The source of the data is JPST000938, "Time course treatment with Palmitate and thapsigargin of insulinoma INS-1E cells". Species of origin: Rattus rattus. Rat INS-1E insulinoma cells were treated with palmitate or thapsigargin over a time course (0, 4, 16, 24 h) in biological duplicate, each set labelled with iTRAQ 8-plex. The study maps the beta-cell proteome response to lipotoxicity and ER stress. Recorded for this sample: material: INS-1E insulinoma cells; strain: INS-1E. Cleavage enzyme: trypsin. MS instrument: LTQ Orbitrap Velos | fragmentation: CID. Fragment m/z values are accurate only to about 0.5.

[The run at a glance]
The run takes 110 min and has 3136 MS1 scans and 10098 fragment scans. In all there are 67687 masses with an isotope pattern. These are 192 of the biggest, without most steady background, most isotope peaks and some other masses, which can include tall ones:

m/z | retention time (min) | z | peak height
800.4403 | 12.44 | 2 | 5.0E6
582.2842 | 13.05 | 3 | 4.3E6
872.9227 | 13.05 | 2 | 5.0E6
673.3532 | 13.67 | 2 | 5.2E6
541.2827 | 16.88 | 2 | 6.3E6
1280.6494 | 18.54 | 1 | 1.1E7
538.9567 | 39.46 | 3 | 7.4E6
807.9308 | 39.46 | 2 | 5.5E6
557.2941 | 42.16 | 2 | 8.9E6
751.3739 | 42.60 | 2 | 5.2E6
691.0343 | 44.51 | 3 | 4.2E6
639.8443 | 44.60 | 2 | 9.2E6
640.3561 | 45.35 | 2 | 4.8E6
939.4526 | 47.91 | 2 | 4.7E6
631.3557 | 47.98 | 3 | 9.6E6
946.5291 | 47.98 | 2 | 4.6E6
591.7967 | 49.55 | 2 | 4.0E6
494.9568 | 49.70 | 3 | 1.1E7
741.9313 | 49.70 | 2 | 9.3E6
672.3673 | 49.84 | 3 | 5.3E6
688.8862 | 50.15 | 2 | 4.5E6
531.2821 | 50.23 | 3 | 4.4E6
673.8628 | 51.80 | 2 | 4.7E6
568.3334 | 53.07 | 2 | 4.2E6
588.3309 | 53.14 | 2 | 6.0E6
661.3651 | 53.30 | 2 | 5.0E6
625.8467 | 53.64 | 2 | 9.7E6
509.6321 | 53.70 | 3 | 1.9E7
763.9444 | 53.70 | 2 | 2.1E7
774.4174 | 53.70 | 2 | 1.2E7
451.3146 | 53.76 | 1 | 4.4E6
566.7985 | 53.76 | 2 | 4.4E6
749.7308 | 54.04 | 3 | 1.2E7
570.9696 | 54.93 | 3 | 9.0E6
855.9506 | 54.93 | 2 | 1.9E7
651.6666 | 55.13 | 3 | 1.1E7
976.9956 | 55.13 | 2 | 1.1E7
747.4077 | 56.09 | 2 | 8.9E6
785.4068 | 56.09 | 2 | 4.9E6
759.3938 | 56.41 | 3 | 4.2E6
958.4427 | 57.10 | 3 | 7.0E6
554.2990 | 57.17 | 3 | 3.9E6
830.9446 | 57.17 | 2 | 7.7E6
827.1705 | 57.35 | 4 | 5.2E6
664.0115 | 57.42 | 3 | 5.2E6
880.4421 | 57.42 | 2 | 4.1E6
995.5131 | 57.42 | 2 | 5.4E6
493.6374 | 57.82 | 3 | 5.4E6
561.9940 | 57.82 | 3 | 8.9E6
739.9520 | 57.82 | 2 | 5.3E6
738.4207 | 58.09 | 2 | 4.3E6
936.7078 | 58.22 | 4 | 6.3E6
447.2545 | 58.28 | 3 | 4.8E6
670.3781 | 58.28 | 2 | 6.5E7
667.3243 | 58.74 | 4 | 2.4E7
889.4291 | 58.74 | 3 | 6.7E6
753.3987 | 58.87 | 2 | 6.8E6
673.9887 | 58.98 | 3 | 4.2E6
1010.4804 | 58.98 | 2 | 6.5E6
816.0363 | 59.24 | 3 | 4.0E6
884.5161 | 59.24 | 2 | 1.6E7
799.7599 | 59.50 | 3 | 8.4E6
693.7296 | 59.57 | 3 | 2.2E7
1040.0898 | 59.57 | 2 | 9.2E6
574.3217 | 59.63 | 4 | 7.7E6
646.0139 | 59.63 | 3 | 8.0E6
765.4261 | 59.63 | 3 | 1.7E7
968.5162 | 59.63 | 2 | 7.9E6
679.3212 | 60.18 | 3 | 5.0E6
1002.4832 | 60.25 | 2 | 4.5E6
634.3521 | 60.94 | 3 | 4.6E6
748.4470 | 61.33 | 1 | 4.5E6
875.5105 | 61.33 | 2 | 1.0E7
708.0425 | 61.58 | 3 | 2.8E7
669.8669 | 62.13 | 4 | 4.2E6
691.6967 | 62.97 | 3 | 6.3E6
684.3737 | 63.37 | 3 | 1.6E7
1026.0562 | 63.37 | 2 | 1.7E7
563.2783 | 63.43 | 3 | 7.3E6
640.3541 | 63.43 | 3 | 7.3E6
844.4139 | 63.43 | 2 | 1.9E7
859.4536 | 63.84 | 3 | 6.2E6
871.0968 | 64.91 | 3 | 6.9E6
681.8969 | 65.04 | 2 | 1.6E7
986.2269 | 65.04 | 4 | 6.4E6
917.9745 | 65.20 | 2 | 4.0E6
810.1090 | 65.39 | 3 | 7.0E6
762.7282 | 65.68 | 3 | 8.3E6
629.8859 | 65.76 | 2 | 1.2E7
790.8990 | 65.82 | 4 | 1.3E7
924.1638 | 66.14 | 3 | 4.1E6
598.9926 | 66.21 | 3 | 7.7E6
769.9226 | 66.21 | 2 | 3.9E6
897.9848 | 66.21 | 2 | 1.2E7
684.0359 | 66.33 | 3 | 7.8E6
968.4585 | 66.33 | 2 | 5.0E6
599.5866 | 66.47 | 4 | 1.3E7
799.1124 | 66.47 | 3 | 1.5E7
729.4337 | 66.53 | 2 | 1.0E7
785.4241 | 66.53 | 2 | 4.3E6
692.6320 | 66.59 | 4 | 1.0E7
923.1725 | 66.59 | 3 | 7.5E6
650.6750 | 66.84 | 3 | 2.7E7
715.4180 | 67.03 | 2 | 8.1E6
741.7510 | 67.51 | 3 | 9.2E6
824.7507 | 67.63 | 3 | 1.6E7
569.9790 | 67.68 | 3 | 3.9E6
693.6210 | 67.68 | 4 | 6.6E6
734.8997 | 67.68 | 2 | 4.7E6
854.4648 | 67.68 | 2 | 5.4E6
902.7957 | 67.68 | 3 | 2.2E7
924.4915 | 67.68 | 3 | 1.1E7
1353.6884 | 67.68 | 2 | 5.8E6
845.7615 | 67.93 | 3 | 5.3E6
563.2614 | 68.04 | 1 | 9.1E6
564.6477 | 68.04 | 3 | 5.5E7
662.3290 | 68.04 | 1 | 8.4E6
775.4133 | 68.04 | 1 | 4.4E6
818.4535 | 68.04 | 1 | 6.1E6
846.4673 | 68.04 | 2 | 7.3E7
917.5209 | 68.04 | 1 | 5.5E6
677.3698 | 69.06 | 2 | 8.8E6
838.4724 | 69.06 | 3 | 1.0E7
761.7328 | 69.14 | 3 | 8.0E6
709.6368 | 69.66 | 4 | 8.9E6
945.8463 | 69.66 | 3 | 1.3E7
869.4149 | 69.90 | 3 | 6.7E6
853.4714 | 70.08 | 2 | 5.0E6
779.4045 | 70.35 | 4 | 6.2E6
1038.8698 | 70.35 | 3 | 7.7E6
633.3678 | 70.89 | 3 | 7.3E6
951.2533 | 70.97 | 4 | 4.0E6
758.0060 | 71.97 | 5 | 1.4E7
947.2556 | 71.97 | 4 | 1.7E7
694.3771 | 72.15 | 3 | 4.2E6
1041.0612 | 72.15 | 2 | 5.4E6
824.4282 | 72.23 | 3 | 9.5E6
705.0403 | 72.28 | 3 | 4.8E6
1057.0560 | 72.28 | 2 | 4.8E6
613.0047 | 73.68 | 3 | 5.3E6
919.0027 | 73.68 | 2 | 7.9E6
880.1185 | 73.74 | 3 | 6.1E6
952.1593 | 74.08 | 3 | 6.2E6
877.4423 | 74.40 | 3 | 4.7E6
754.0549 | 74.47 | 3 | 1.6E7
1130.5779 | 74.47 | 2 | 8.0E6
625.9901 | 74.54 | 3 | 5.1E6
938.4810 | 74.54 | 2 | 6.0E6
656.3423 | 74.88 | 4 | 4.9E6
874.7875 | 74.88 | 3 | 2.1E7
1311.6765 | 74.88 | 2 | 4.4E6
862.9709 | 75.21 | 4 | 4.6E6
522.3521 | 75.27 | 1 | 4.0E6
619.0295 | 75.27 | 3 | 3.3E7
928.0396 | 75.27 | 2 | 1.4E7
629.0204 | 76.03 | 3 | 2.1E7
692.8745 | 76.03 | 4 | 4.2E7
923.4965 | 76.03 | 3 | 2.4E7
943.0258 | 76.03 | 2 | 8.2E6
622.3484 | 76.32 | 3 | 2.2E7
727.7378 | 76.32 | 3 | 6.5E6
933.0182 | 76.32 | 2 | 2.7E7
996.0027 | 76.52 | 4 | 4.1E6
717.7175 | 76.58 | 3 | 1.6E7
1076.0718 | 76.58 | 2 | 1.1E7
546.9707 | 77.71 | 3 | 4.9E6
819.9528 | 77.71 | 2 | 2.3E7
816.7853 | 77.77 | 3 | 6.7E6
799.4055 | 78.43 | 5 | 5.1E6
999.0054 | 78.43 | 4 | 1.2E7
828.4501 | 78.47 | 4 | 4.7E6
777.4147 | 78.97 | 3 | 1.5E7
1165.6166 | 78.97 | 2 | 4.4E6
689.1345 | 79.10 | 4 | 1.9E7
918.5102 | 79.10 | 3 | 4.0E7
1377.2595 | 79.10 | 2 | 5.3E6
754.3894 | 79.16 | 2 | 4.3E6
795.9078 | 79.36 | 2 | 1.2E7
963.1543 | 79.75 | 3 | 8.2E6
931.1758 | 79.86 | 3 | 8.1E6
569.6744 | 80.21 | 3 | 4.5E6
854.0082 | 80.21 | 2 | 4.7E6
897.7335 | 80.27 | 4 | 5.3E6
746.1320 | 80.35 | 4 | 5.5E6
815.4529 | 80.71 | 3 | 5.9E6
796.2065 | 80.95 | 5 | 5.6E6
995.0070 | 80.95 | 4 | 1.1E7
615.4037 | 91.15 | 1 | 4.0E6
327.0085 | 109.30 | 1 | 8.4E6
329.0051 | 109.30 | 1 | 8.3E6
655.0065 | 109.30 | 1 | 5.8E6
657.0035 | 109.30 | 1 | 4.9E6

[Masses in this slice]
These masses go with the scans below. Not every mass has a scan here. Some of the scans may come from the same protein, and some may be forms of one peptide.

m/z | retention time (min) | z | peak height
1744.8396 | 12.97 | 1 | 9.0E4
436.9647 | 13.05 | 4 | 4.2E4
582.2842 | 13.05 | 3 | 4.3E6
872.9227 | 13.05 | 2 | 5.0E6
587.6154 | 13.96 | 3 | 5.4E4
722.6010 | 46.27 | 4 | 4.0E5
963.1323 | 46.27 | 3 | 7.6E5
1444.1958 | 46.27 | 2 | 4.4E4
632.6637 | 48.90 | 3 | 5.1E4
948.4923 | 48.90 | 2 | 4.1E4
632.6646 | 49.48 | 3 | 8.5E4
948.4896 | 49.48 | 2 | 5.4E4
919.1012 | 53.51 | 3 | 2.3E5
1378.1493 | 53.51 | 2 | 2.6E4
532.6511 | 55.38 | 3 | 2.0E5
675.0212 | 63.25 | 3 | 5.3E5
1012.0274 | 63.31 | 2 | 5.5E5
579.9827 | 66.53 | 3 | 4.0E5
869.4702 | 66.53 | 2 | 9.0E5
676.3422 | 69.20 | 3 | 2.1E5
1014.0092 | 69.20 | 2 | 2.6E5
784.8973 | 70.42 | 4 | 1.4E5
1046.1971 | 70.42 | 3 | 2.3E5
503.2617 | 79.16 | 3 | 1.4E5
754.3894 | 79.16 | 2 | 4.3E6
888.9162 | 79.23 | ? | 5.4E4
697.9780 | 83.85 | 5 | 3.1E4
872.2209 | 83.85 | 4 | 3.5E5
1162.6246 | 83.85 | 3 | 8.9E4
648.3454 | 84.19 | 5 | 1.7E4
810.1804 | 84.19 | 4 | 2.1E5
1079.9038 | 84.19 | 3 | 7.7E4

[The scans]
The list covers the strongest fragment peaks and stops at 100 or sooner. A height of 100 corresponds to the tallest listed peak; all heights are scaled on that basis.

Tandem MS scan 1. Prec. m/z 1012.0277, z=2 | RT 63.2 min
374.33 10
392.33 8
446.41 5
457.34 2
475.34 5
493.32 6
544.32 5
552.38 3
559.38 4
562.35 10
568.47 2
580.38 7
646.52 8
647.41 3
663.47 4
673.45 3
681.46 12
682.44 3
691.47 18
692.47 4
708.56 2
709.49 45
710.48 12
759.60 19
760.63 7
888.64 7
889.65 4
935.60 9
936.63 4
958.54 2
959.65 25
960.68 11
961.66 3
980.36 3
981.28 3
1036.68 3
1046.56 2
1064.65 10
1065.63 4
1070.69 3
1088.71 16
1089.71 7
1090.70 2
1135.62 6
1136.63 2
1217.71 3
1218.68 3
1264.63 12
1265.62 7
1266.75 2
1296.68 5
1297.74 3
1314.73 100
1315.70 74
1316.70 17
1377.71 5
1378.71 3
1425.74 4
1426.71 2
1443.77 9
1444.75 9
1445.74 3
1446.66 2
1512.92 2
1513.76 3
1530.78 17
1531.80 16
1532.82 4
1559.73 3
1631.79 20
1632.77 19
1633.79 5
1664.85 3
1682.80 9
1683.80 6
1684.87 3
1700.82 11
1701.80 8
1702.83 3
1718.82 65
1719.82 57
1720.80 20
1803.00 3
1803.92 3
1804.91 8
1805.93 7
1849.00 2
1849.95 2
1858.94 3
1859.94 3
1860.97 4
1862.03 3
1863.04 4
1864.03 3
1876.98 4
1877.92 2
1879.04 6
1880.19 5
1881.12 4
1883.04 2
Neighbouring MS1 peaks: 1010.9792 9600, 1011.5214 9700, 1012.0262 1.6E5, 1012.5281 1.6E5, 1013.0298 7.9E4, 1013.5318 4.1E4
Labelled peaks: y4 at 446.41 | y5 at 559.38 | y6 at 646.52 | y7 at 759.60 | y8 at 888.64 | y9 at 959.65 | y10 at 1088.71 | y11 at 1217.71 | y12 at 1314.73 | y13 at 1443.77 | y14 at 1530.78 | y15 at 1631.79 | b1 at 392.33 | b2 at 493.32 | b3 at 580.38 | b4 at 709.49 | b6 at 935.60 | b7 at 1064.65 | b8 at 1135.62 | b9 at 1264.63 | b10 at 1377.71 | b13 at 1664.85 | b15 at 1849.00 | y10-H2O at 1070.69 | y12-H2O at 1296.68 | y13-H2O at 1425.74 | y14-H2O at 1512.92 | y14-NH3 at 1513.76 | b2-H2O at 475.34 | b3-H2O at 562.35 | b4-H2O at 691.47 | b7-H2O at 1046.56 | a3 at 552.38 | a4 at 681.46 | a7 at 1036.68 | y6 13C at 647.41 | b4 13C at 710.48 | y7 13C at 760.63 | y8 13C at 889.65 | b6 13C at 936.63 | y9 13C at 960.68 | b7 13C at 1065.63 | y10 13C at 1089.71 | b8 13C at 1136.63 | y11 13C at 1218.68 | b9 13C at 1265.62 | y12 13C at 1315.70 | b10 13C at 1378.71 | y13 13C at 1444.75 | y14 13C at 1531.80 | y15 13C at 1632.77 | b15 13C at 1849.95
Match: [iTRAQ8plex]-STSEPEEAELSLSLAR
Confidence: 99%

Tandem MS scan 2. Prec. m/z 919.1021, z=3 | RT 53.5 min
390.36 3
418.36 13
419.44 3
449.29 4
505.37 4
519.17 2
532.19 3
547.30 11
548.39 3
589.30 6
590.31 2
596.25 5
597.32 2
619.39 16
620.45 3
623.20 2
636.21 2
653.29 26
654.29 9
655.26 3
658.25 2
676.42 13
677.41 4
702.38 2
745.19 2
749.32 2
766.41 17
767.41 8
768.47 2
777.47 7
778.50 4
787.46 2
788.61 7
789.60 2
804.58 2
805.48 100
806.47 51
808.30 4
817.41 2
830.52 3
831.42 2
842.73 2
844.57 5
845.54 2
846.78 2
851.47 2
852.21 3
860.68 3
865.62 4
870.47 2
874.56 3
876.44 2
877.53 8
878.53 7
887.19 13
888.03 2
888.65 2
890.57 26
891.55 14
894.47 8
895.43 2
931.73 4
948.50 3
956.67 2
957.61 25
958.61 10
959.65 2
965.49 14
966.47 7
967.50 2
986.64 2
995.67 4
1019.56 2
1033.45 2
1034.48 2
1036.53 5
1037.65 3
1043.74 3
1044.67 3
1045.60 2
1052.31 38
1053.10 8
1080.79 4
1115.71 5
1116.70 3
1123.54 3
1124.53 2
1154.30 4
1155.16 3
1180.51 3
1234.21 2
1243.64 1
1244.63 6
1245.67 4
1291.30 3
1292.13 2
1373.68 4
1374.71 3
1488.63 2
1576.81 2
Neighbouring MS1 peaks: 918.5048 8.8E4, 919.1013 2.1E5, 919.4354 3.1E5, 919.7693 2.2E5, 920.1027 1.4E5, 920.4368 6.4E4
Labelled peaks: y3 at 449.29 | y4 at 596.25 | y5 at 653.29 | y6 at 766.41 | y7 at 894.47 | y8 at 965.49 | y9 at 1036.53 | y10 at 1123.54 | y11 at 1180.51 | b2 at 505.37 | b3 at 619.39 | b5 at 844.57 | b6 at 957.61 | b7 at 1044.67 | b8 at 1115.71 | b9 at 1244.63 | b10 at 1373.68 | b12++ at 788.61 | b17++ at 995.67 | b18++ at 1052.31 | b22++ at 1291.30 | y5-NH3 at 636.21 | b14-H2O++ at 851.47 | b15-H2O++ at 887.19 | y4 13C at 597.32 | b3 13C at 620.45 | y5 13C at 654.29 | y6 13C at 767.41 | b5 13C at 845.54 | y7 13C at 895.43 | b6 13C at 958.61 | y8 13C at 966.47 | y9 13C at 1037.65 | b7 13C at 1045.60 | b8 13C at 1116.70 | y10 13C at 1124.53 | b9 13C at 1245.67 | b10 13C at 1374.71
Match: [iTRAQ8plex]-SLNPQISAEEDSGSAAQLGM[Oxidation]C[Carbamidomethyl]NR
Confidence: 99%

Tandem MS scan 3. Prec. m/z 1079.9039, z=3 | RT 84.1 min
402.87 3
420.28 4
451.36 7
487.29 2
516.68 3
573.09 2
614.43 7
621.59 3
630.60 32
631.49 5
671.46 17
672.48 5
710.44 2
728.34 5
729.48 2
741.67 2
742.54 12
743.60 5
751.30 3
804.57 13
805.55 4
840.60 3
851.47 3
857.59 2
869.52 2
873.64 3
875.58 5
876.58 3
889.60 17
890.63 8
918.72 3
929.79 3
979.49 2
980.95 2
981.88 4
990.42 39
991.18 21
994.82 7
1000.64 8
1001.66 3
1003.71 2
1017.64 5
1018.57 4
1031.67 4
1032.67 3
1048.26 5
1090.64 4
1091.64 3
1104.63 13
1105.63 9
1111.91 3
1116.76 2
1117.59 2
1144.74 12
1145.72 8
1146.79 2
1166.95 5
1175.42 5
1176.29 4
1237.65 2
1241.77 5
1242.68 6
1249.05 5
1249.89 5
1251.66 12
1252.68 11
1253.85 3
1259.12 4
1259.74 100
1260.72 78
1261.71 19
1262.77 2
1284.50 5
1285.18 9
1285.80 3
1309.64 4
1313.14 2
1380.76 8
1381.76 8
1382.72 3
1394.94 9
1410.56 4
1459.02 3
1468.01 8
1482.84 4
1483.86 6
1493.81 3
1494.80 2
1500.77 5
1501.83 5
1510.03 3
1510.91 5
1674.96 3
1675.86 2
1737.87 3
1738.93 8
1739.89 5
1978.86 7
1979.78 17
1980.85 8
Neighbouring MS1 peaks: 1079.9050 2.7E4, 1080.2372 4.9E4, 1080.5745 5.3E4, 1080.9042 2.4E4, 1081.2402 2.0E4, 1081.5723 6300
Labelled peaks: y1 at 451.36 | y2 at 614.43 | y3 at 671.46 | y4 at 742.54 | y5 at 889.60 | y6 at 1017.64 | y7 at 1104.63 | y8 at 1251.66 | y9 at 1380.76 | y10 at 1493.81 | y12++ at 869.52 | y15++ at 990.42 | b1 at 420.28 | b4 at 804.57 | b6 at 1031.67 | b7 at 1144.74 | b8 at 1259.74 | b8++ at 630.60 | b11 at 1500.77 | y6-NH3 at 1000.64 | b8-H2O at 1241.77 | b8-NH3 at 1242.68 | b11-H2O at 1482.84 | b11-NH3 at 1483.86 | a7 at 1116.76 | y4 13C at 743.60 | b4 13C at 805.55 | y5 13C at 890.63 | y6-NH3 13C at 1001.66 | y6 13C at 1018.57 | b6 13C at 1032.67 | y7 13C at 1105.63 | b7 13C at 1145.72 | y8 13C at 1252.68 | b8 13C at 1260.72 | y10 13C at 1494.80 | b11 13C at 1501.83
Match: [iTRAQ8plex]-DRIDNLIDPGSPFLEFSQFAGYK[iTRAQ8plex]
Confidence: 99%

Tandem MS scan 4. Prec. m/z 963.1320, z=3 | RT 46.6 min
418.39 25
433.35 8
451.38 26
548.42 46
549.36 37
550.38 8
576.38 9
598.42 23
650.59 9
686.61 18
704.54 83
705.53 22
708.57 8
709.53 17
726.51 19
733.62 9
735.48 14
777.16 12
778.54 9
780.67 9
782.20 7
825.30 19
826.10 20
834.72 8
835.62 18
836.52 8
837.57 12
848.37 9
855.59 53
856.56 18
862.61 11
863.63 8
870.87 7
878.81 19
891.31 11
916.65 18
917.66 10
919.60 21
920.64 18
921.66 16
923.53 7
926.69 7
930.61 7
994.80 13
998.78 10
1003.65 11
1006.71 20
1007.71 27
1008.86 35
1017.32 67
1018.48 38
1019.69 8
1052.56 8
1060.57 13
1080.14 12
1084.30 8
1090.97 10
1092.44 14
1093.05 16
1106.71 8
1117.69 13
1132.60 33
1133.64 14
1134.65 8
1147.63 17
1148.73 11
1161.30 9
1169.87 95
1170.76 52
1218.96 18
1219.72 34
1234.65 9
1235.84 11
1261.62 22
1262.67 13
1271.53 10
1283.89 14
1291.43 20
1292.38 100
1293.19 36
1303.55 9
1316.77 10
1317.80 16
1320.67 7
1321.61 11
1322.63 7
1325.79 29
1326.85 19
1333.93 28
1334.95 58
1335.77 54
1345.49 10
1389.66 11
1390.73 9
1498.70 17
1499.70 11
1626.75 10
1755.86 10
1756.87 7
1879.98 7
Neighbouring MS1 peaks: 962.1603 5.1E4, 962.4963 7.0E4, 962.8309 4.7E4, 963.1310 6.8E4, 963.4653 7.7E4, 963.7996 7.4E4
Labelled peaks: y1 at 451.38 | y2 at 598.42 | y3 at 726.51 | y4 at 855.59 | y6 at 1132.60 | y7 at 1261.62 | y8 at 1389.66 | y9++ at 777.16 | y11++ at 870.87 | y16++ at 1092.44 | y19++ at 1235.84 | b1 at 418.39 | b3 at 576.38 | b4 at 704.54 | b6 at 916.65 | b7 at 1003.65 | b8 at 1060.57 | b9 at 1147.63 | b10 at 1234.65 | b12 at 1498.70 | b13 at 1626.75 | b14 at 1755.86 | b14++ at 878.81 | b16++ at 1017.32 | y1-H2O at 433.35 | b15-H2O++ at 926.69 | a3 at 548.42 | b4 13C at 705.53 | y4 13C at 856.56 | b6 13C at 917.66 | y6 13C at 1133.64 | b9 13C at 1148.73 | y7 13C at 1262.67 | y8 13C at 1390.73 | b12 13C at 1499.70 | b14 13C at 1756.87
Match: [iTRAQ8plex]-LGTQPDSGSSTYQENYEQM[Oxidation]K[iTRAQ8plex]
Confidence: 99%

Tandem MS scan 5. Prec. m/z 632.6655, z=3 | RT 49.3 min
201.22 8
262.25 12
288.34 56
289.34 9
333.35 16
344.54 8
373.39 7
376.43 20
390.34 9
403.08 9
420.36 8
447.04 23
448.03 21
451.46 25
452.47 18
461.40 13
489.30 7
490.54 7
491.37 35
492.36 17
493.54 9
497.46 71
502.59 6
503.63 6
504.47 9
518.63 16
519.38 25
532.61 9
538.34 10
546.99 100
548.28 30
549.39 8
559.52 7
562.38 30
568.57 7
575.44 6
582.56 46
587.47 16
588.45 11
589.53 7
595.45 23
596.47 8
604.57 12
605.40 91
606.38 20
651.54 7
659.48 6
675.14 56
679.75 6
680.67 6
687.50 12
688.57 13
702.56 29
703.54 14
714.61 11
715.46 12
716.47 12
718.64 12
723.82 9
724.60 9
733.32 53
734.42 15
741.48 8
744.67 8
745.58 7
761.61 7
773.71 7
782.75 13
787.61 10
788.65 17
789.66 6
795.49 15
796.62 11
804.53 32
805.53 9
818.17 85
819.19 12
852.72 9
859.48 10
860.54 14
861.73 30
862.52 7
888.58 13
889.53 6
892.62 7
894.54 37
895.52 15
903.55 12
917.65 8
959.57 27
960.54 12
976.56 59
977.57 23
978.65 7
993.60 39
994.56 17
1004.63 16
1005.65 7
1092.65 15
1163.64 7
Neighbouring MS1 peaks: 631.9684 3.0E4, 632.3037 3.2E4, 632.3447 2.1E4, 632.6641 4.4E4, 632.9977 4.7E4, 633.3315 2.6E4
Labelled peaks: y2 at 262.25 | y3 at 333.35 | y4 at 461.40 | y5 at 548.28 | y6 at 605.40 | y7 at 733.32 | y8 at 804.53 | y8++ at 403.08 | y9 at 903.55 | b4 at 795.49 | b5 at 894.54 | b6 at 993.60 | b6++ at 497.46 | b7 at 1092.65 | b7++ at 546.99 | b8 at 1163.64 | b8++ at 582.56 | b10++ at 675.14 | b11++ at 718.64 | b12++ at 782.75 | b13++ at 818.17 | b14++ at 861.73 | y5 13C at 549.39 | y6 13C at 606.38 | y7 13C at 734.42 | y8 13C at 805.53 | b5 13C at 895.52 | b6 13C at 994.56
Match: [iTRAQ8plex]-M[Oxidation]DDIVVVAQGSQASR
Confidence: 99%

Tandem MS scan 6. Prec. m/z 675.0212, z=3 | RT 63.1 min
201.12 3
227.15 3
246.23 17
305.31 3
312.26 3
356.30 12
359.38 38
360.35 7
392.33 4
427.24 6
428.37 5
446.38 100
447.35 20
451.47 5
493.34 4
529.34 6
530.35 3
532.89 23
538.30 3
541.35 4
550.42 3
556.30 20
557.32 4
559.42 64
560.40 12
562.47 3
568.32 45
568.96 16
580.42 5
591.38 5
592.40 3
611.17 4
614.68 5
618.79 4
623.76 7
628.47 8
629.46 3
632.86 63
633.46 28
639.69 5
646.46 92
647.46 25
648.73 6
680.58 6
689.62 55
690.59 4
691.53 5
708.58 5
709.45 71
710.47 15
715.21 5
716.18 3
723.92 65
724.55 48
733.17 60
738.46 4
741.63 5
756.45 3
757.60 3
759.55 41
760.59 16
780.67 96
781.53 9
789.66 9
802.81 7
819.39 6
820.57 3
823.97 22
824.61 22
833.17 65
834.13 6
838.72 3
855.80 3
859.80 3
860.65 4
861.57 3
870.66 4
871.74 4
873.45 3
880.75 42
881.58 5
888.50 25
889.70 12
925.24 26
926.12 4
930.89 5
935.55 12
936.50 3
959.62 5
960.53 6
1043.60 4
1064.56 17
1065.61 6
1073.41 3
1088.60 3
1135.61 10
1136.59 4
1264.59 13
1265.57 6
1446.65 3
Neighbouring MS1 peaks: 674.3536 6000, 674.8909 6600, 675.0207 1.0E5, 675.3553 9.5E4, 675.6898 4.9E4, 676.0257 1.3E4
Same neutral mass as scan 1, in a different charge state and at about the same time. The peaks in common include that scan's b9, y4, y5, y6, y7, y8, y9 and y10.
Labelled peaks: y2 at 246.23 | y3 at 359.38 | y4 at 446.38 | y5 at 559.42 | y6 at 646.46 | y7 at 759.55 | y8 at 888.50 | y9 at 959.62 | y10 at 1088.60 | b1 at 392.33 | b2 at 493.34 | b3 at 580.42 | b4 at 709.45 | b6 at 935.55 | b7 at 1064.56 | b7++ at 532.89 | b8 at 1135.61 | b8++ at 568.32 | b9 at 1264.59 | b9++ at 632.86 | b10++ at 689.62 | b11++ at 733.17 | b12++ at 789.66 | b13++ at 833.17 | b15++ at 925.24 | y6-H2O at 628.47 | y7-H2O at 741.63 | b3-H2O at 562.47 | b11-H2O++ at 723.92 | b12-H2O++ at 780.67 | b13-H2O++ at 823.97 | b14-H2O++ at 880.75 | y3 13C at 360.35 | y4 13C at 447.35 | y5 13C at 560.40 | y6 13C at 647.46 | b4 13C at 710.47 | y7 13C at 760.59 | b6 13C at 936.50 | b7 13C at 1065.61 | b8 13C at 1136.59 | b9 13C at 1265.57
Match: [iTRAQ8plex]-STSEPEEAELSLSLAR
Confidence: 99%

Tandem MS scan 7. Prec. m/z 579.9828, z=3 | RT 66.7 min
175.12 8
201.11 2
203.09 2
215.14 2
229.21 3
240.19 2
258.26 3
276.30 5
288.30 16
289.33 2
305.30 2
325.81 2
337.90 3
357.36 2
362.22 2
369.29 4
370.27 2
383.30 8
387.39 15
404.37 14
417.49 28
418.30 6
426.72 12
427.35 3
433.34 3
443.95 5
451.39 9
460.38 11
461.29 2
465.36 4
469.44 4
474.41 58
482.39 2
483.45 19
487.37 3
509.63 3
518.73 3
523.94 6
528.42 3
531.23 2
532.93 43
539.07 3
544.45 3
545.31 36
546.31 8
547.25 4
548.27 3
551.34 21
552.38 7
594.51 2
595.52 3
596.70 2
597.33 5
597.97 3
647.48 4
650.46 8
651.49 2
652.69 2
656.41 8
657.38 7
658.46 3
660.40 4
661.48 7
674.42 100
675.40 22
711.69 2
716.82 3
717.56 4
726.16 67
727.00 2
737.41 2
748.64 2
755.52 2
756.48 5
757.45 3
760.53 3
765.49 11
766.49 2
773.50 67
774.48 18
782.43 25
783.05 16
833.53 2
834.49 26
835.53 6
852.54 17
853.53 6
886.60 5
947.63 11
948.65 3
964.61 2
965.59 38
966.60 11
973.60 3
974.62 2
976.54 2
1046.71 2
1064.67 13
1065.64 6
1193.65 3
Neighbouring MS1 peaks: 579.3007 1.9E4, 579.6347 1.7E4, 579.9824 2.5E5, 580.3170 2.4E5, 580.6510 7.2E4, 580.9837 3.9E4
Labelled peaks: y1 at 175.12 | y2 at 288.30 | y3 at 417.49 | y4 at 545.31 | y5 at 674.42 | y6 at 773.50 | y6++ at 387.39 | y7 at 886.60 | y7++ at 443.95 | y8 at 973.60 | y8++ at 487.37 | b1 at 404.37 | b2 at 551.34 | b3 at 650.46 | b4 at 765.49 | b5 at 852.54 | b6 at 965.59 | b6++ at 483.45 | b7 at 1064.67 | b7++ at 532.93 | b8 at 1193.65 | b9++ at 661.48 | b10++ at 726.16 | b11++ at 782.43 | y5-H2O at 656.41 | y6-H2O at 755.52 | y6-NH3 at 756.48 | b5-H2O at 834.49 | b6-H2O at 947.63 | b6-H2O++ at 474.41 | b7-H2O at 1046.71 | y3 13C at 418.30 | y4 13C at 546.31 | b2 13C at 552.38 | b3 13C at 651.49 | y5 13C at 675.40 | y6-NH3 13C at 757.45 | b4 13C at 766.49 | y6 13C at 774.48 | b5-H2O 13C at 835.53 | b5 13C at 853.53 | b6-H2O 13C at 948.65 | b6 13C at 966.60 | y8 13C at 974.62 | b7 13C at 1065.64
Match: [iTRAQ8plex]-VM[Oxidation]VDSLVEQEIR
Confidence: 99%

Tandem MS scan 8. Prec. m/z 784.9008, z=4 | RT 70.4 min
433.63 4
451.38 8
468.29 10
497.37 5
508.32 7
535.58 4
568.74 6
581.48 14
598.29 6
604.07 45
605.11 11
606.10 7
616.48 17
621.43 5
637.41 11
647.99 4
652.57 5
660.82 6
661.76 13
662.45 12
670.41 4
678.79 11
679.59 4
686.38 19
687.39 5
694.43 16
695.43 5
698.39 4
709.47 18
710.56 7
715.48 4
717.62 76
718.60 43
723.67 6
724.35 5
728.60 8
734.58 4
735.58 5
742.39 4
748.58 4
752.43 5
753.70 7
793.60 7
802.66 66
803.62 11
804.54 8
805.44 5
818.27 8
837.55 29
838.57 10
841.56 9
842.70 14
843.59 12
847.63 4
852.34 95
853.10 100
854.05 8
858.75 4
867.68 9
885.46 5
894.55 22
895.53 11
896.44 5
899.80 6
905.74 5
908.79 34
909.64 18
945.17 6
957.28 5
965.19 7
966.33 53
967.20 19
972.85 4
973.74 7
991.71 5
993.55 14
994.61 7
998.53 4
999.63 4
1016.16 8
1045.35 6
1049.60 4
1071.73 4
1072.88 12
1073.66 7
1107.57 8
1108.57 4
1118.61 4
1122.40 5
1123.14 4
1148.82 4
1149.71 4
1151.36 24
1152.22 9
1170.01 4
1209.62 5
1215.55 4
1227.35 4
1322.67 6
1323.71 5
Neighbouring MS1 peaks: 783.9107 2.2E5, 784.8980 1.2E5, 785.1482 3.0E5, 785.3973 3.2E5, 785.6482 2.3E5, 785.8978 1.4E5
Labelled peaks: nothing assigned
Match: no reliable match

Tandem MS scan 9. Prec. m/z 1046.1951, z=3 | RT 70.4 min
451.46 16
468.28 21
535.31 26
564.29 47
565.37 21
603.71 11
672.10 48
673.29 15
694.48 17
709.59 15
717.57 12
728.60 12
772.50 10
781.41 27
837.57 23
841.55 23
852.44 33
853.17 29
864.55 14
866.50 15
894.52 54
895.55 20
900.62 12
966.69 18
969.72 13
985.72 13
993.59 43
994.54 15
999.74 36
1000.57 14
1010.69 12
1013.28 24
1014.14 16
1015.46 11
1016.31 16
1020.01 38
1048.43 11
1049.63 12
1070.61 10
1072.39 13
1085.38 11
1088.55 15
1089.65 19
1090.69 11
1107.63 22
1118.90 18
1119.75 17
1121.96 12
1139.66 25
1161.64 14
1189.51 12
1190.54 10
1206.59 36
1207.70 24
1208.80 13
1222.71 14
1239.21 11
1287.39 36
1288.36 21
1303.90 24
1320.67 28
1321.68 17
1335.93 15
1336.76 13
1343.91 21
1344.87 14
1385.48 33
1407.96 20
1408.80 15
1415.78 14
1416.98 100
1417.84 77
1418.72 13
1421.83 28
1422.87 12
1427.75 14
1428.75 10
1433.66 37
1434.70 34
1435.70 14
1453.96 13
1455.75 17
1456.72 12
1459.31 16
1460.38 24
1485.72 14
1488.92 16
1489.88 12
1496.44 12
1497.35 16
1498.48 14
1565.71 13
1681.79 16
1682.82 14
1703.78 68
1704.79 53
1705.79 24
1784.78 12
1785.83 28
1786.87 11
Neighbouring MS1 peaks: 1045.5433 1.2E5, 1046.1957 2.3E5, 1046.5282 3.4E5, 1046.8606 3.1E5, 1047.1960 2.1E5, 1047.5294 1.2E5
Labelled peaks: y1 at 451.46 | y4 at 694.48 | y5 at 841.55 | y7 at 969.72 | y9 at 1139.66 | y15 at 1703.78 | y15++ at 852.44 | y18++ at 1015.46 | y23++ at 1287.39 | b3 at 564.29 | b5 at 781.41 | b6 at 894.52 | b7 at 993.59 | b8 at 1107.63 | b9 at 1206.59 | b10 at 1320.67 | b11 at 1433.66 | b17++ at 999.74 | b25++ at 1343.91 | b11-H2O at 1415.78 | b3 13C at 565.37 | b6 13C at 895.55 | b7 13C at 994.54 | b9 13C at 1207.70 | b10 13C at 1321.68 | b11 13C at 1434.70 | y15 13C at 1704.79
Match: [iTRAQ8plex]-GSDC[Carbamidomethyl]GIVNVNIPTSGAEIGGAFGGEK[iTRAQ8plex] + a sodium ion in place of a proton (+21.982 Da) (site open)
Confidence: 90%

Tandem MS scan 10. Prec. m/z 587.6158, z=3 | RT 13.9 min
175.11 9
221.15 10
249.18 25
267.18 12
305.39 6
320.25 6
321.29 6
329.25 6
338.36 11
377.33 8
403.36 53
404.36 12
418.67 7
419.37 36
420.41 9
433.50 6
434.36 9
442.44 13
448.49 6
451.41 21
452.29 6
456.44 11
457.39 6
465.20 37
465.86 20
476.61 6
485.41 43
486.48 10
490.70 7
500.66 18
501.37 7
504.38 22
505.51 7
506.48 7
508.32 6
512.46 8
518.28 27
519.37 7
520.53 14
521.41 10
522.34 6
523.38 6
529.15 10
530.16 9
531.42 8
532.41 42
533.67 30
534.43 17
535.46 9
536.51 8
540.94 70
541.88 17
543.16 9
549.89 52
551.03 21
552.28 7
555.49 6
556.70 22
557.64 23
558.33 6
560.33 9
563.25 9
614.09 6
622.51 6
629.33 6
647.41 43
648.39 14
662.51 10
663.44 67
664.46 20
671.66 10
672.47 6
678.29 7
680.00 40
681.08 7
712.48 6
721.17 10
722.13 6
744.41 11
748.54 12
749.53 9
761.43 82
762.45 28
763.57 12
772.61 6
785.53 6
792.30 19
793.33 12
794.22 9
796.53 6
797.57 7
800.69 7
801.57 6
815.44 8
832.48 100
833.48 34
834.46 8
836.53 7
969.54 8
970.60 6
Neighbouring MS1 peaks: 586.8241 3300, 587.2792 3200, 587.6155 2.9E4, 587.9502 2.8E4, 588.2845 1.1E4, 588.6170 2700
Labelled peaks: nothing assigned
Match: no confident match

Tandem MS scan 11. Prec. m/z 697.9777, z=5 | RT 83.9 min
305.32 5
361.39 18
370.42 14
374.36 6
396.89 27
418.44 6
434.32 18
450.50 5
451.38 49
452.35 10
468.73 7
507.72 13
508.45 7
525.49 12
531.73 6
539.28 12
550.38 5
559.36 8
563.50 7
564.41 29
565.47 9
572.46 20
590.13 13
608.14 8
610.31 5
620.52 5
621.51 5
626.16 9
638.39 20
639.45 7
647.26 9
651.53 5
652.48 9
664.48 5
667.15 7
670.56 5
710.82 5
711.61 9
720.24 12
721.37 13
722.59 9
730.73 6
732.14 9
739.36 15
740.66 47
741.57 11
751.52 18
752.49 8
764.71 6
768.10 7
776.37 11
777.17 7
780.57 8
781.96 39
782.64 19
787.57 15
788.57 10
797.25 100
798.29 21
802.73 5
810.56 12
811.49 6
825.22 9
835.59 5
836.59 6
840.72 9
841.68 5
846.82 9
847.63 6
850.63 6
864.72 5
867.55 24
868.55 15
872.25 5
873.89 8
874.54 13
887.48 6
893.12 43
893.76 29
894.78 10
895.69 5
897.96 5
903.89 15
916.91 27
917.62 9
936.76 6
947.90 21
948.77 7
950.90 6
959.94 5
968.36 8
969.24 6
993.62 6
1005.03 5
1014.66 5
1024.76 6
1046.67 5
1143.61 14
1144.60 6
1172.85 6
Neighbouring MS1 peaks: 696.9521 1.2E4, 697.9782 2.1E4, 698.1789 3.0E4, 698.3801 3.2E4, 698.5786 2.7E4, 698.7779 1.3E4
Labelled peaks: y1 at 451.38 | y2 at 564.41 | y4 at 780.57 | y5 at 936.76 | y6++ at 525.49 | y7++ at 590.13 | y10++ at 740.66 | y11++ at 797.25 | y15++ at 1024.76 | y18+++ at 781.96 | y21+++ at 893.12 | b2 at 539.28 | b3 at 638.39 | b4 at 739.36 | b5 at 810.56 | b6 at 867.55 | b7 at 1014.66 | b8 at 1143.61 | b14++ at 897.96 | y1-NH3 or b6++ at 434.32 | y1 13C at 452.35 | y2 13C at 565.47 | b3 13C at 639.45 | b5 13C at 811.49 | b6 13C at 868.55 | b8 13C at 1144.60
Match: [iTRAQ8plex]-SM[Oxidation]VTAGFEPVVIENVLEGDELRTDLK[iTRAQ8plex]
Confidence: 99%

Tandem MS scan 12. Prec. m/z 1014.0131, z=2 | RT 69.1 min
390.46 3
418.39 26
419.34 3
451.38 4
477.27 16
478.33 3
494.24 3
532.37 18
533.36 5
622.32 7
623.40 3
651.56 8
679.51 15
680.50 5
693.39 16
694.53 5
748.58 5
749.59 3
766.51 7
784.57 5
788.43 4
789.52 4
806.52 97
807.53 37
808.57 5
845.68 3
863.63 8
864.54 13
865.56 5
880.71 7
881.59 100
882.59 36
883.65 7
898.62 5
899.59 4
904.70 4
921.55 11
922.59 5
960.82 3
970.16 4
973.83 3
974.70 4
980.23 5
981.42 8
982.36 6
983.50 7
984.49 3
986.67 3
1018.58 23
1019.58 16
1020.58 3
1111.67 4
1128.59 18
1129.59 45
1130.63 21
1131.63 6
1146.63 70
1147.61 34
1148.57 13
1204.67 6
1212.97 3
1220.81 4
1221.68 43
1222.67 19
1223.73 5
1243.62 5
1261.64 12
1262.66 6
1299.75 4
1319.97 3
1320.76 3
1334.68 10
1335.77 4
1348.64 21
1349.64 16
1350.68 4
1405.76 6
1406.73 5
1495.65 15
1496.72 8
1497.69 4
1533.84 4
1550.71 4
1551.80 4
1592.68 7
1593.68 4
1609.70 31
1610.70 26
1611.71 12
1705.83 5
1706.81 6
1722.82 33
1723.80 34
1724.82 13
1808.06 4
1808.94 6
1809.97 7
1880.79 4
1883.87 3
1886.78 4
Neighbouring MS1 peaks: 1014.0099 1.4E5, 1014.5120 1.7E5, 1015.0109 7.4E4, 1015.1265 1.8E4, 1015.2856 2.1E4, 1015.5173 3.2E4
Labelled peaks: y3 at 494.24 | y4 at 622.32 | y5 at 693.39 | y6 at 806.52 | y7 at 921.55 | y8 at 1018.58 | y9 at 1146.63 | y10 at 1261.64 | y11 at 1348.64 | y12 at 1495.65 | y13 at 1609.70 | b1 at 418.39 | b2 at 532.37 | b3 at 679.51 | b4 at 766.51 | b5 at 881.59 | b8 at 1221.68 | b9 at 1334.68 | b10 at 1405.76 | b11 at 1533.84 | y3-NH3 at 477.27 | y6-H2O at 788.43 | y6-NH3 at 789.52 | y9-H2O at 1128.59 | y9-NH3 at 1129.59 | y10-H2O at 1243.62 | y13-NH3 at 1592.68 | b5-H2O at 863.63 | b5-NH3 at 864.54 | b8-NH3 at 1204.67 | a1 at 390.46 | a3 at 651.56 | b1 13C at 419.34 | y3-NH3 13C at 478.33 | b2 13C at 533.36 | y4 13C at 623.40 | b3 13C at 680.50 | y5 13C at 694.53 | y6 13C at 807.53 | b5-NH3 13C at 865.56 | b5 13C at 882.59 | y7 13C at 922.59 | y8 13C at 1019.58 | y9-NH3 13C at 1130.63 | y9 13C at 1147.61 | b8 13C at 1222.67 | y10 13C at 1262.66 | b9 13C at 1335.77 | y11 13C at 1349.64 | b10 13C at 1406.73 | y12 13C at 1496.72 | y13-NH3 13C at 1593.68 | y13 13C at 1610.70
Match: [iTRAQ8plex]-LNFSDQPDLAQW[Dioxidation]TR
Confidence: 85%

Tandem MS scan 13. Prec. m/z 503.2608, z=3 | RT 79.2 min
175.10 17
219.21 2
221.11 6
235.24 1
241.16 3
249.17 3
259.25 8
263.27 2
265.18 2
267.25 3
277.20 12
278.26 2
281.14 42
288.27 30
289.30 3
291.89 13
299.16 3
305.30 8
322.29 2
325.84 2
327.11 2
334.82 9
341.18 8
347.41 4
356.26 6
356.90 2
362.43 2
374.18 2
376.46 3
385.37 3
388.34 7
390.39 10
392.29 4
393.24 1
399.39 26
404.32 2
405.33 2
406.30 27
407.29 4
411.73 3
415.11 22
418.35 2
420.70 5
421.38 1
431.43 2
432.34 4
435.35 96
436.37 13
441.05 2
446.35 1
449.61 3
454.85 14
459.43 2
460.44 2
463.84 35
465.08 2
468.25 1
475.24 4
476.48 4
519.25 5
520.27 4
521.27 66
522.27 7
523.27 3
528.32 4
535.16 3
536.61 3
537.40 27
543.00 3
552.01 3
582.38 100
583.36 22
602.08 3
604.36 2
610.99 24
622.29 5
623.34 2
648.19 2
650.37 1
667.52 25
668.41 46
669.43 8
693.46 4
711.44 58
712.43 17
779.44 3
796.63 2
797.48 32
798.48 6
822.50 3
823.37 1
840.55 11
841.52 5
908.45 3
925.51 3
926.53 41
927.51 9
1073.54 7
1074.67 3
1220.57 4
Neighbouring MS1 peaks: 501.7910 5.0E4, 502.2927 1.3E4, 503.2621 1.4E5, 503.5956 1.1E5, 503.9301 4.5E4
Labelled peaks: y1 at 175.10 | y2 at 288.27 | y3 at 435.35 | y4 at 582.38 | y4++ at 291.89 | y5 at 711.44 | y5++ at 356.26 | y6 at 840.55 | y6++ at 420.70 | y8++ at 552.01 | b1 at 406.30 | b2 at 521.27 | b3 at 668.41 | b3++ at 334.82 | b4 at 797.48 | b4++ at 399.39 | b5 at 926.53 | b5++ at 463.84 | b6 at 1073.54 | b6++ at 537.40 | b7 at 1220.57 | b7++ at 610.99 | b8++ at 667.52 | y5-H2O at 693.46 | y6-H2O at 822.50 | b4-H2O at 779.44 | b4-H2O++ at 390.39 | b5-H2O at 908.45 | b5-H2O++ at 454.85 | b1 13C at 407.29 | y3 13C at 436.37 | b2 13C at 522.27 | y4 13C at 583.36 | b3 13C at 669.43 | y5 13C at 712.43 | b4 13C at 798.48 | y6-H2O 13C at 823.37 | y6 13C at 841.52 | b5 13C at 927.51 | b6 13C at 1074.67
Match: [iTRAQ8plex]-TDFEEFFLR
Confidence: 99%

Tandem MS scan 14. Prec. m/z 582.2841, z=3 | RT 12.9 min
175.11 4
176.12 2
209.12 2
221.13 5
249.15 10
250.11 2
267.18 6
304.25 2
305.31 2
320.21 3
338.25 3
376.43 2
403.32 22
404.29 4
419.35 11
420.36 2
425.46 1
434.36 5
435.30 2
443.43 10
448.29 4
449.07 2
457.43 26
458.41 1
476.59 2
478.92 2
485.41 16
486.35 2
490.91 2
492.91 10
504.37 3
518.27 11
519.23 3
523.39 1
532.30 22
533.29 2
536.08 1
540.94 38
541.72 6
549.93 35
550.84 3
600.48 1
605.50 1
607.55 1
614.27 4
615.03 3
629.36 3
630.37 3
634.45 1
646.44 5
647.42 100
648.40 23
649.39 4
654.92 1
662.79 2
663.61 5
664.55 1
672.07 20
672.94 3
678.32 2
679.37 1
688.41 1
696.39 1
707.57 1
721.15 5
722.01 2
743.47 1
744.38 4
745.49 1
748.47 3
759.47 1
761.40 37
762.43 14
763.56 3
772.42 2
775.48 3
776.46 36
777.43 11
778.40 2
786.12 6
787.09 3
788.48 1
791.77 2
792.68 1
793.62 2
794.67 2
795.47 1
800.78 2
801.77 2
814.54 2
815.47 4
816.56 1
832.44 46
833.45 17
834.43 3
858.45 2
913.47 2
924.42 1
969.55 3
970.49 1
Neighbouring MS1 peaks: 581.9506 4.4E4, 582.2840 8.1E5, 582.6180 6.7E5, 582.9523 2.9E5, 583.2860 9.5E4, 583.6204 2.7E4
Labelled peaks: y1 at 175.11 | y2 at 304.25 | y3 at 403.32 | y4 at 518.27 | y6 at 761.40 | y7 at 832.44 | y8 at 969.55 | y8++ at 485.41 | b1 at 419.35 | b2 at 532.30 | b4 at 776.46 | b5++ at 457.43 | b6++ at 492.91 | b9++ at 672.07 | y6-NH3 at 744.38 | a2 at 504.37 | a4 at 748.47 | b7-H2O++ or y9-H2O++ at 540.94 | y9++ or b7++ at 549.93 | b3 or y5 at 647.42 | y3 13C at 404.29 | b1 13C at 420.36 | y4 13C at 519.23 | b2 13C at 533.29 | y6-NH3 13C at 745.49 | y6 13C at 762.43 | b4 13C at 777.43 | y7 13C at 833.45 | y8 13C at 970.49
Match: [iTRAQ8plex]-NIDEHANEDVER
Confidence: 99%

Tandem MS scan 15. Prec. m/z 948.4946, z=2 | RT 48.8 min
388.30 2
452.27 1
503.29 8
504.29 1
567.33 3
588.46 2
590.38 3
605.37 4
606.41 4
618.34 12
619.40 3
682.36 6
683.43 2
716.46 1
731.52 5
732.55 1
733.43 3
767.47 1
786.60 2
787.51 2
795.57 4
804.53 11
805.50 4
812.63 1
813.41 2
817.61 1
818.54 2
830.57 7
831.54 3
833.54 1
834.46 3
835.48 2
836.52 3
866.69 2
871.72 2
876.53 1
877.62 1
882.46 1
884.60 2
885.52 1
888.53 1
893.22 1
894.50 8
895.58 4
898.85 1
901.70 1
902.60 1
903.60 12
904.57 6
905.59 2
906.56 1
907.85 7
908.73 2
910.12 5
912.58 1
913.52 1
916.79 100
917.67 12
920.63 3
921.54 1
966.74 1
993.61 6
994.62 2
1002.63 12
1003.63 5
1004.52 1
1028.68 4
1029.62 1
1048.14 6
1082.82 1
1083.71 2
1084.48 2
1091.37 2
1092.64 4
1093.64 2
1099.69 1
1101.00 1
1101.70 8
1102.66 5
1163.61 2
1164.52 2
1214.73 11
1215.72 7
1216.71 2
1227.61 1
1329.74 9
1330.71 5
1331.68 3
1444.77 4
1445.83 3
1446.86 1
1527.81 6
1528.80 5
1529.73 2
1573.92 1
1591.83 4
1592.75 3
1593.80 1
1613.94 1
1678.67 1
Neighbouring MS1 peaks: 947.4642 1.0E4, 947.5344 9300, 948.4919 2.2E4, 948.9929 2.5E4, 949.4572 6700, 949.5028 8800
The same neutral mass as scan 5, at another charge. Recurring here: scan 5's b4, b5, b6, b7, y6, y7, y8 and y9.
Labelled peaks: y6 at 605.37 | y7 at 733.43 | y8 at 804.53 | y9 at 903.60 | y10 at 1002.63 | y11 at 1101.70 | y12 at 1214.73 | y13 at 1329.74 | y14 at 1444.77 | b2 at 567.33 | b3 at 682.36 | b4 at 795.57 | b5 at 894.50 | b6 at 993.61 | b7 at 1092.64 | y8-H2O at 786.60 | y11-H2O at 1083.71 | b3 13C at 683.43 | y8 13C at 805.50 | b5 13C at 895.58 | y9 13C at 904.57 | b6 13C at 994.62 | y10 13C at 1003.63 | b7 13C at 1093.64 | y11 13C at 1102.66 | y12 13C at 1215.72 | y14 13C at 1445.83
Match: [iTRAQ8plex]-M[Oxidation]DDIVVVAQGSQASR
Confidence: 99%

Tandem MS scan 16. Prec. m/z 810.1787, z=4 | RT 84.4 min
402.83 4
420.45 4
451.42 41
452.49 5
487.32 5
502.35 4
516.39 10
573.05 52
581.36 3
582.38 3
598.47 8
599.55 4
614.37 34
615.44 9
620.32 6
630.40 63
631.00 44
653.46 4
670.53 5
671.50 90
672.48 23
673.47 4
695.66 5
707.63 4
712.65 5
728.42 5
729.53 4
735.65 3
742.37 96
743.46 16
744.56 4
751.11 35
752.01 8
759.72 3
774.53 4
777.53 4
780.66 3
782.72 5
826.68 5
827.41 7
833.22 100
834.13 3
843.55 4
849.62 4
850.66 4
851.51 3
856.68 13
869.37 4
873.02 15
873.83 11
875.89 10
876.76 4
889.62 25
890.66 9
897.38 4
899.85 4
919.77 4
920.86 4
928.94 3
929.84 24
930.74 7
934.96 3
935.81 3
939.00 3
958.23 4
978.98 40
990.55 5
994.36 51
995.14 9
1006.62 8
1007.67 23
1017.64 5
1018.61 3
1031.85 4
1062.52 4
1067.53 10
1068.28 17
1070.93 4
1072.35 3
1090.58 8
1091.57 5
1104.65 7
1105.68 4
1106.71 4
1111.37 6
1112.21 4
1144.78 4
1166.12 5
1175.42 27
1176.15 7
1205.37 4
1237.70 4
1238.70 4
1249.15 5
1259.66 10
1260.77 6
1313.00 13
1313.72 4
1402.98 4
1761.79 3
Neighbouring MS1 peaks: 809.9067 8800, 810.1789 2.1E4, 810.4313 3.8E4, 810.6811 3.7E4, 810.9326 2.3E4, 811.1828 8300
The same neutral mass as scan 3, at another charge and at about the same time. The peaks in common include scan 3's b8++, y1, y2, y3, y4, y5, y6 and y7.
Labelled peaks: y1 at 451.42 | y2 at 614.37 | y3 at 671.50 | y4 at 742.37 | y5 at 889.62 | y6 at 1017.64 | y7 at 1104.65 | b1 at 420.45 | b6++ at 516.39 | b7 at 1144.78 | b7++ at 573.05 | b8 at 1259.66 | b8++ at 630.40 | b11++ at 751.11 | b13++ at 873.02 | b14++ at 929.84 | b15++ at 994.36 | b16++ at 1067.53 | b18++ at 1175.42 | b21++ at 1313.00 | y3-H2O at 653.46 | y1 13C at 452.49 | y2 13C at 615.44 | y3 13C at 672.48 | y4 13C at 743.46 | y5 13C at 890.66 | y6 13C at 1018.61 | y7 13C at 1105.68 | b8 13C at 1260.77
Match: [iTRAQ8plex]-DRIDNLIDPGSPFLEFSQFAGYK[iTRAQ8plex]
Confidence: 99%

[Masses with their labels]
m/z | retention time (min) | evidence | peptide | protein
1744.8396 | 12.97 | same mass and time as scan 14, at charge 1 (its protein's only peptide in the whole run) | [iTRAQ8plex]-NIDEHANEDVER | Rab10 (rests on one peptide)
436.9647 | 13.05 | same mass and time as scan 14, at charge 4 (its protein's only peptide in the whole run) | [iTRAQ8plex]-NIDEHANEDVER | Rab10 (rests on one peptide)
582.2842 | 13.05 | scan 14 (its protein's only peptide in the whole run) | [iTRAQ8plex]-NIDEHANEDVER | Rab10 (rests on one peptide)
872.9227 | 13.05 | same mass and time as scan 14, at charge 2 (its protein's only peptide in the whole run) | [iTRAQ8plex]-NIDEHANEDVER | Rab10 (rests on one peptide)
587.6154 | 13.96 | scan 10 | no label | -
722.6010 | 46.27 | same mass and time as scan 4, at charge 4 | [iTRAQ8plex]-LGTQPDSGSSTYQENYEQM[Oxidation]K[iTRAQ8plex] | Mccc2
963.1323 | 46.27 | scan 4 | [iTRAQ8plex]-LGTQPDSGSSTYQENYEQM[Oxidation]K[iTRAQ8plex] | Mccc2
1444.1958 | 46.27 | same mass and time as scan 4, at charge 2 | [iTRAQ8plex]-LGTQPDSGSSTYQENYEQM[Oxidation]K[iTRAQ8plex] | Mccc2
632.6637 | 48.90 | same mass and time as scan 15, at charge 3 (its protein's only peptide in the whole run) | [iTRAQ8plex]-M[Oxidation]DDIVVVAQGSQASR | Borcs5 (rests on one peptide)
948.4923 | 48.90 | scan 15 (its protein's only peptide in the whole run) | [iTRAQ8plex]-M[Oxidation]DDIVVVAQGSQASR | Borcs5 (rests on one peptide)
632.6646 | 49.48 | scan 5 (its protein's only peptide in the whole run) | [iTRAQ8plex]-M[Oxidation]DDIVVVAQGSQASR | Borcs5 (rests on one peptide)
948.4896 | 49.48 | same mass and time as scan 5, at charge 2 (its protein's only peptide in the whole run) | [iTRAQ8plex]-M[Oxidation]DDIVVVAQGSQASR | Borcs5 (rests on one peptide)
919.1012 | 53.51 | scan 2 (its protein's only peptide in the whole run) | [iTRAQ8plex]-SLNPQISAEEDSGSAAQLGM[Oxidation]C[Carbamidomethyl]NR | Htt (rests on one peptide)
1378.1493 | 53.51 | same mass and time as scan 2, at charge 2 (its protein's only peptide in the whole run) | [iTRAQ8plex]-SLNPQISAEEDSGSAAQLGM[Oxidation]C[Carbamidomethyl]NR | Htt (rests on one peptide)
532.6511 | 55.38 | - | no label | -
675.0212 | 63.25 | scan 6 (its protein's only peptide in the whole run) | [iTRAQ8plex]-STSEPEEAELSLSLAR | Lysmd2 (rests on one peptide)
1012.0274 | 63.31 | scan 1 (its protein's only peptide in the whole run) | [iTRAQ8plex]-STSEPEEAELSLSLAR | Lysmd2 (rests on one peptide)
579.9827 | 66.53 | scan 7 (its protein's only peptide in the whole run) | [iTRAQ8plex]-VM[Oxidation]VDSLVEQEIR | Nup107 (rests on one peptide)
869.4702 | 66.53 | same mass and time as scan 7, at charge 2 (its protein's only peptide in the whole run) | [iTRAQ8plex]-VM[Oxidation]VDSLVEQEIR | Nup107 (rests on one peptide)
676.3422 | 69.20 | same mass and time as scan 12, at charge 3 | [iTRAQ8plex]-LNFSDQPDLAQW[Dioxidation]TR | Ubr2
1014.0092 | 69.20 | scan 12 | [iTRAQ8plex]-LNFSDQPDLAQW[Dioxidation]TR | Ubr2
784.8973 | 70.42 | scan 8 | no label | -
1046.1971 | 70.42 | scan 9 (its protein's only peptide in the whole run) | [iTRAQ8plex]-GSDC[Carbamidomethyl]GIVNVNIPTSGAEIGGAFGGEK[iTRAQ8plex] with a sodium ion in place of a proton (+21.982 Da) (unlocalised) | Aldh7a1 (rests on one peptide)
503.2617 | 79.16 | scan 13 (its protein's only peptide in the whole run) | [iTRAQ8plex]-TDFEEFFLR | Uqcc1 (rests on one peptide)
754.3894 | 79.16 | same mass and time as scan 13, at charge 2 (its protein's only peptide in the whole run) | [iTRAQ8plex]-TDFEEFFLR | Uqcc1 (rests on one peptide)
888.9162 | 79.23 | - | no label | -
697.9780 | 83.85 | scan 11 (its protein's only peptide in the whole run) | [iTRAQ8plex]-SM[Oxidation]VTAGFEPVVIENVLEGDELRTDLK[iTRAQ8plex] | Sepsecs (rests on one peptide)
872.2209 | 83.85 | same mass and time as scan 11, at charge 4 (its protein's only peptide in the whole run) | [iTRAQ8plex]-SM[Oxidation]VTAGFEPVVIENVLEGDELRTDLK[iTRAQ8plex] | Sepsecs (rests on one peptide)
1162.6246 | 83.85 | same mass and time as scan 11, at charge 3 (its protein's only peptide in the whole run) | [iTRAQ8plex]-SM[Oxidation]VTAGFEPVVIENVLEGDELRTDLK[iTRAQ8plex] | Sepsecs (rests on one peptide)
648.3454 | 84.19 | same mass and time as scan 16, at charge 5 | [iTRAQ8plex]-DRIDNLIDPGSPFLEFSQFAGYK[iTRAQ8plex] | Mccc2
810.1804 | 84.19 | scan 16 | [iTRAQ8plex]-DRIDNLIDPGSPFLEFSQFAGYK[iTRAQ8plex] | Mccc2
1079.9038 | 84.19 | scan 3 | [iTRAQ8plex]-DRIDNLIDPGSPFLEFSQFAGYK[iTRAQ8plex] | Mccc2

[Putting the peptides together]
- Scans 3, 4 and 16: 2 peptides of Methylcrotonoyl-CoA carboxylase beta chain, mitochondrial (Mccc2, Q5XIT9, Rattus norvegicus). These scans cover residues 31-50 and 85-107 of its 563 residues.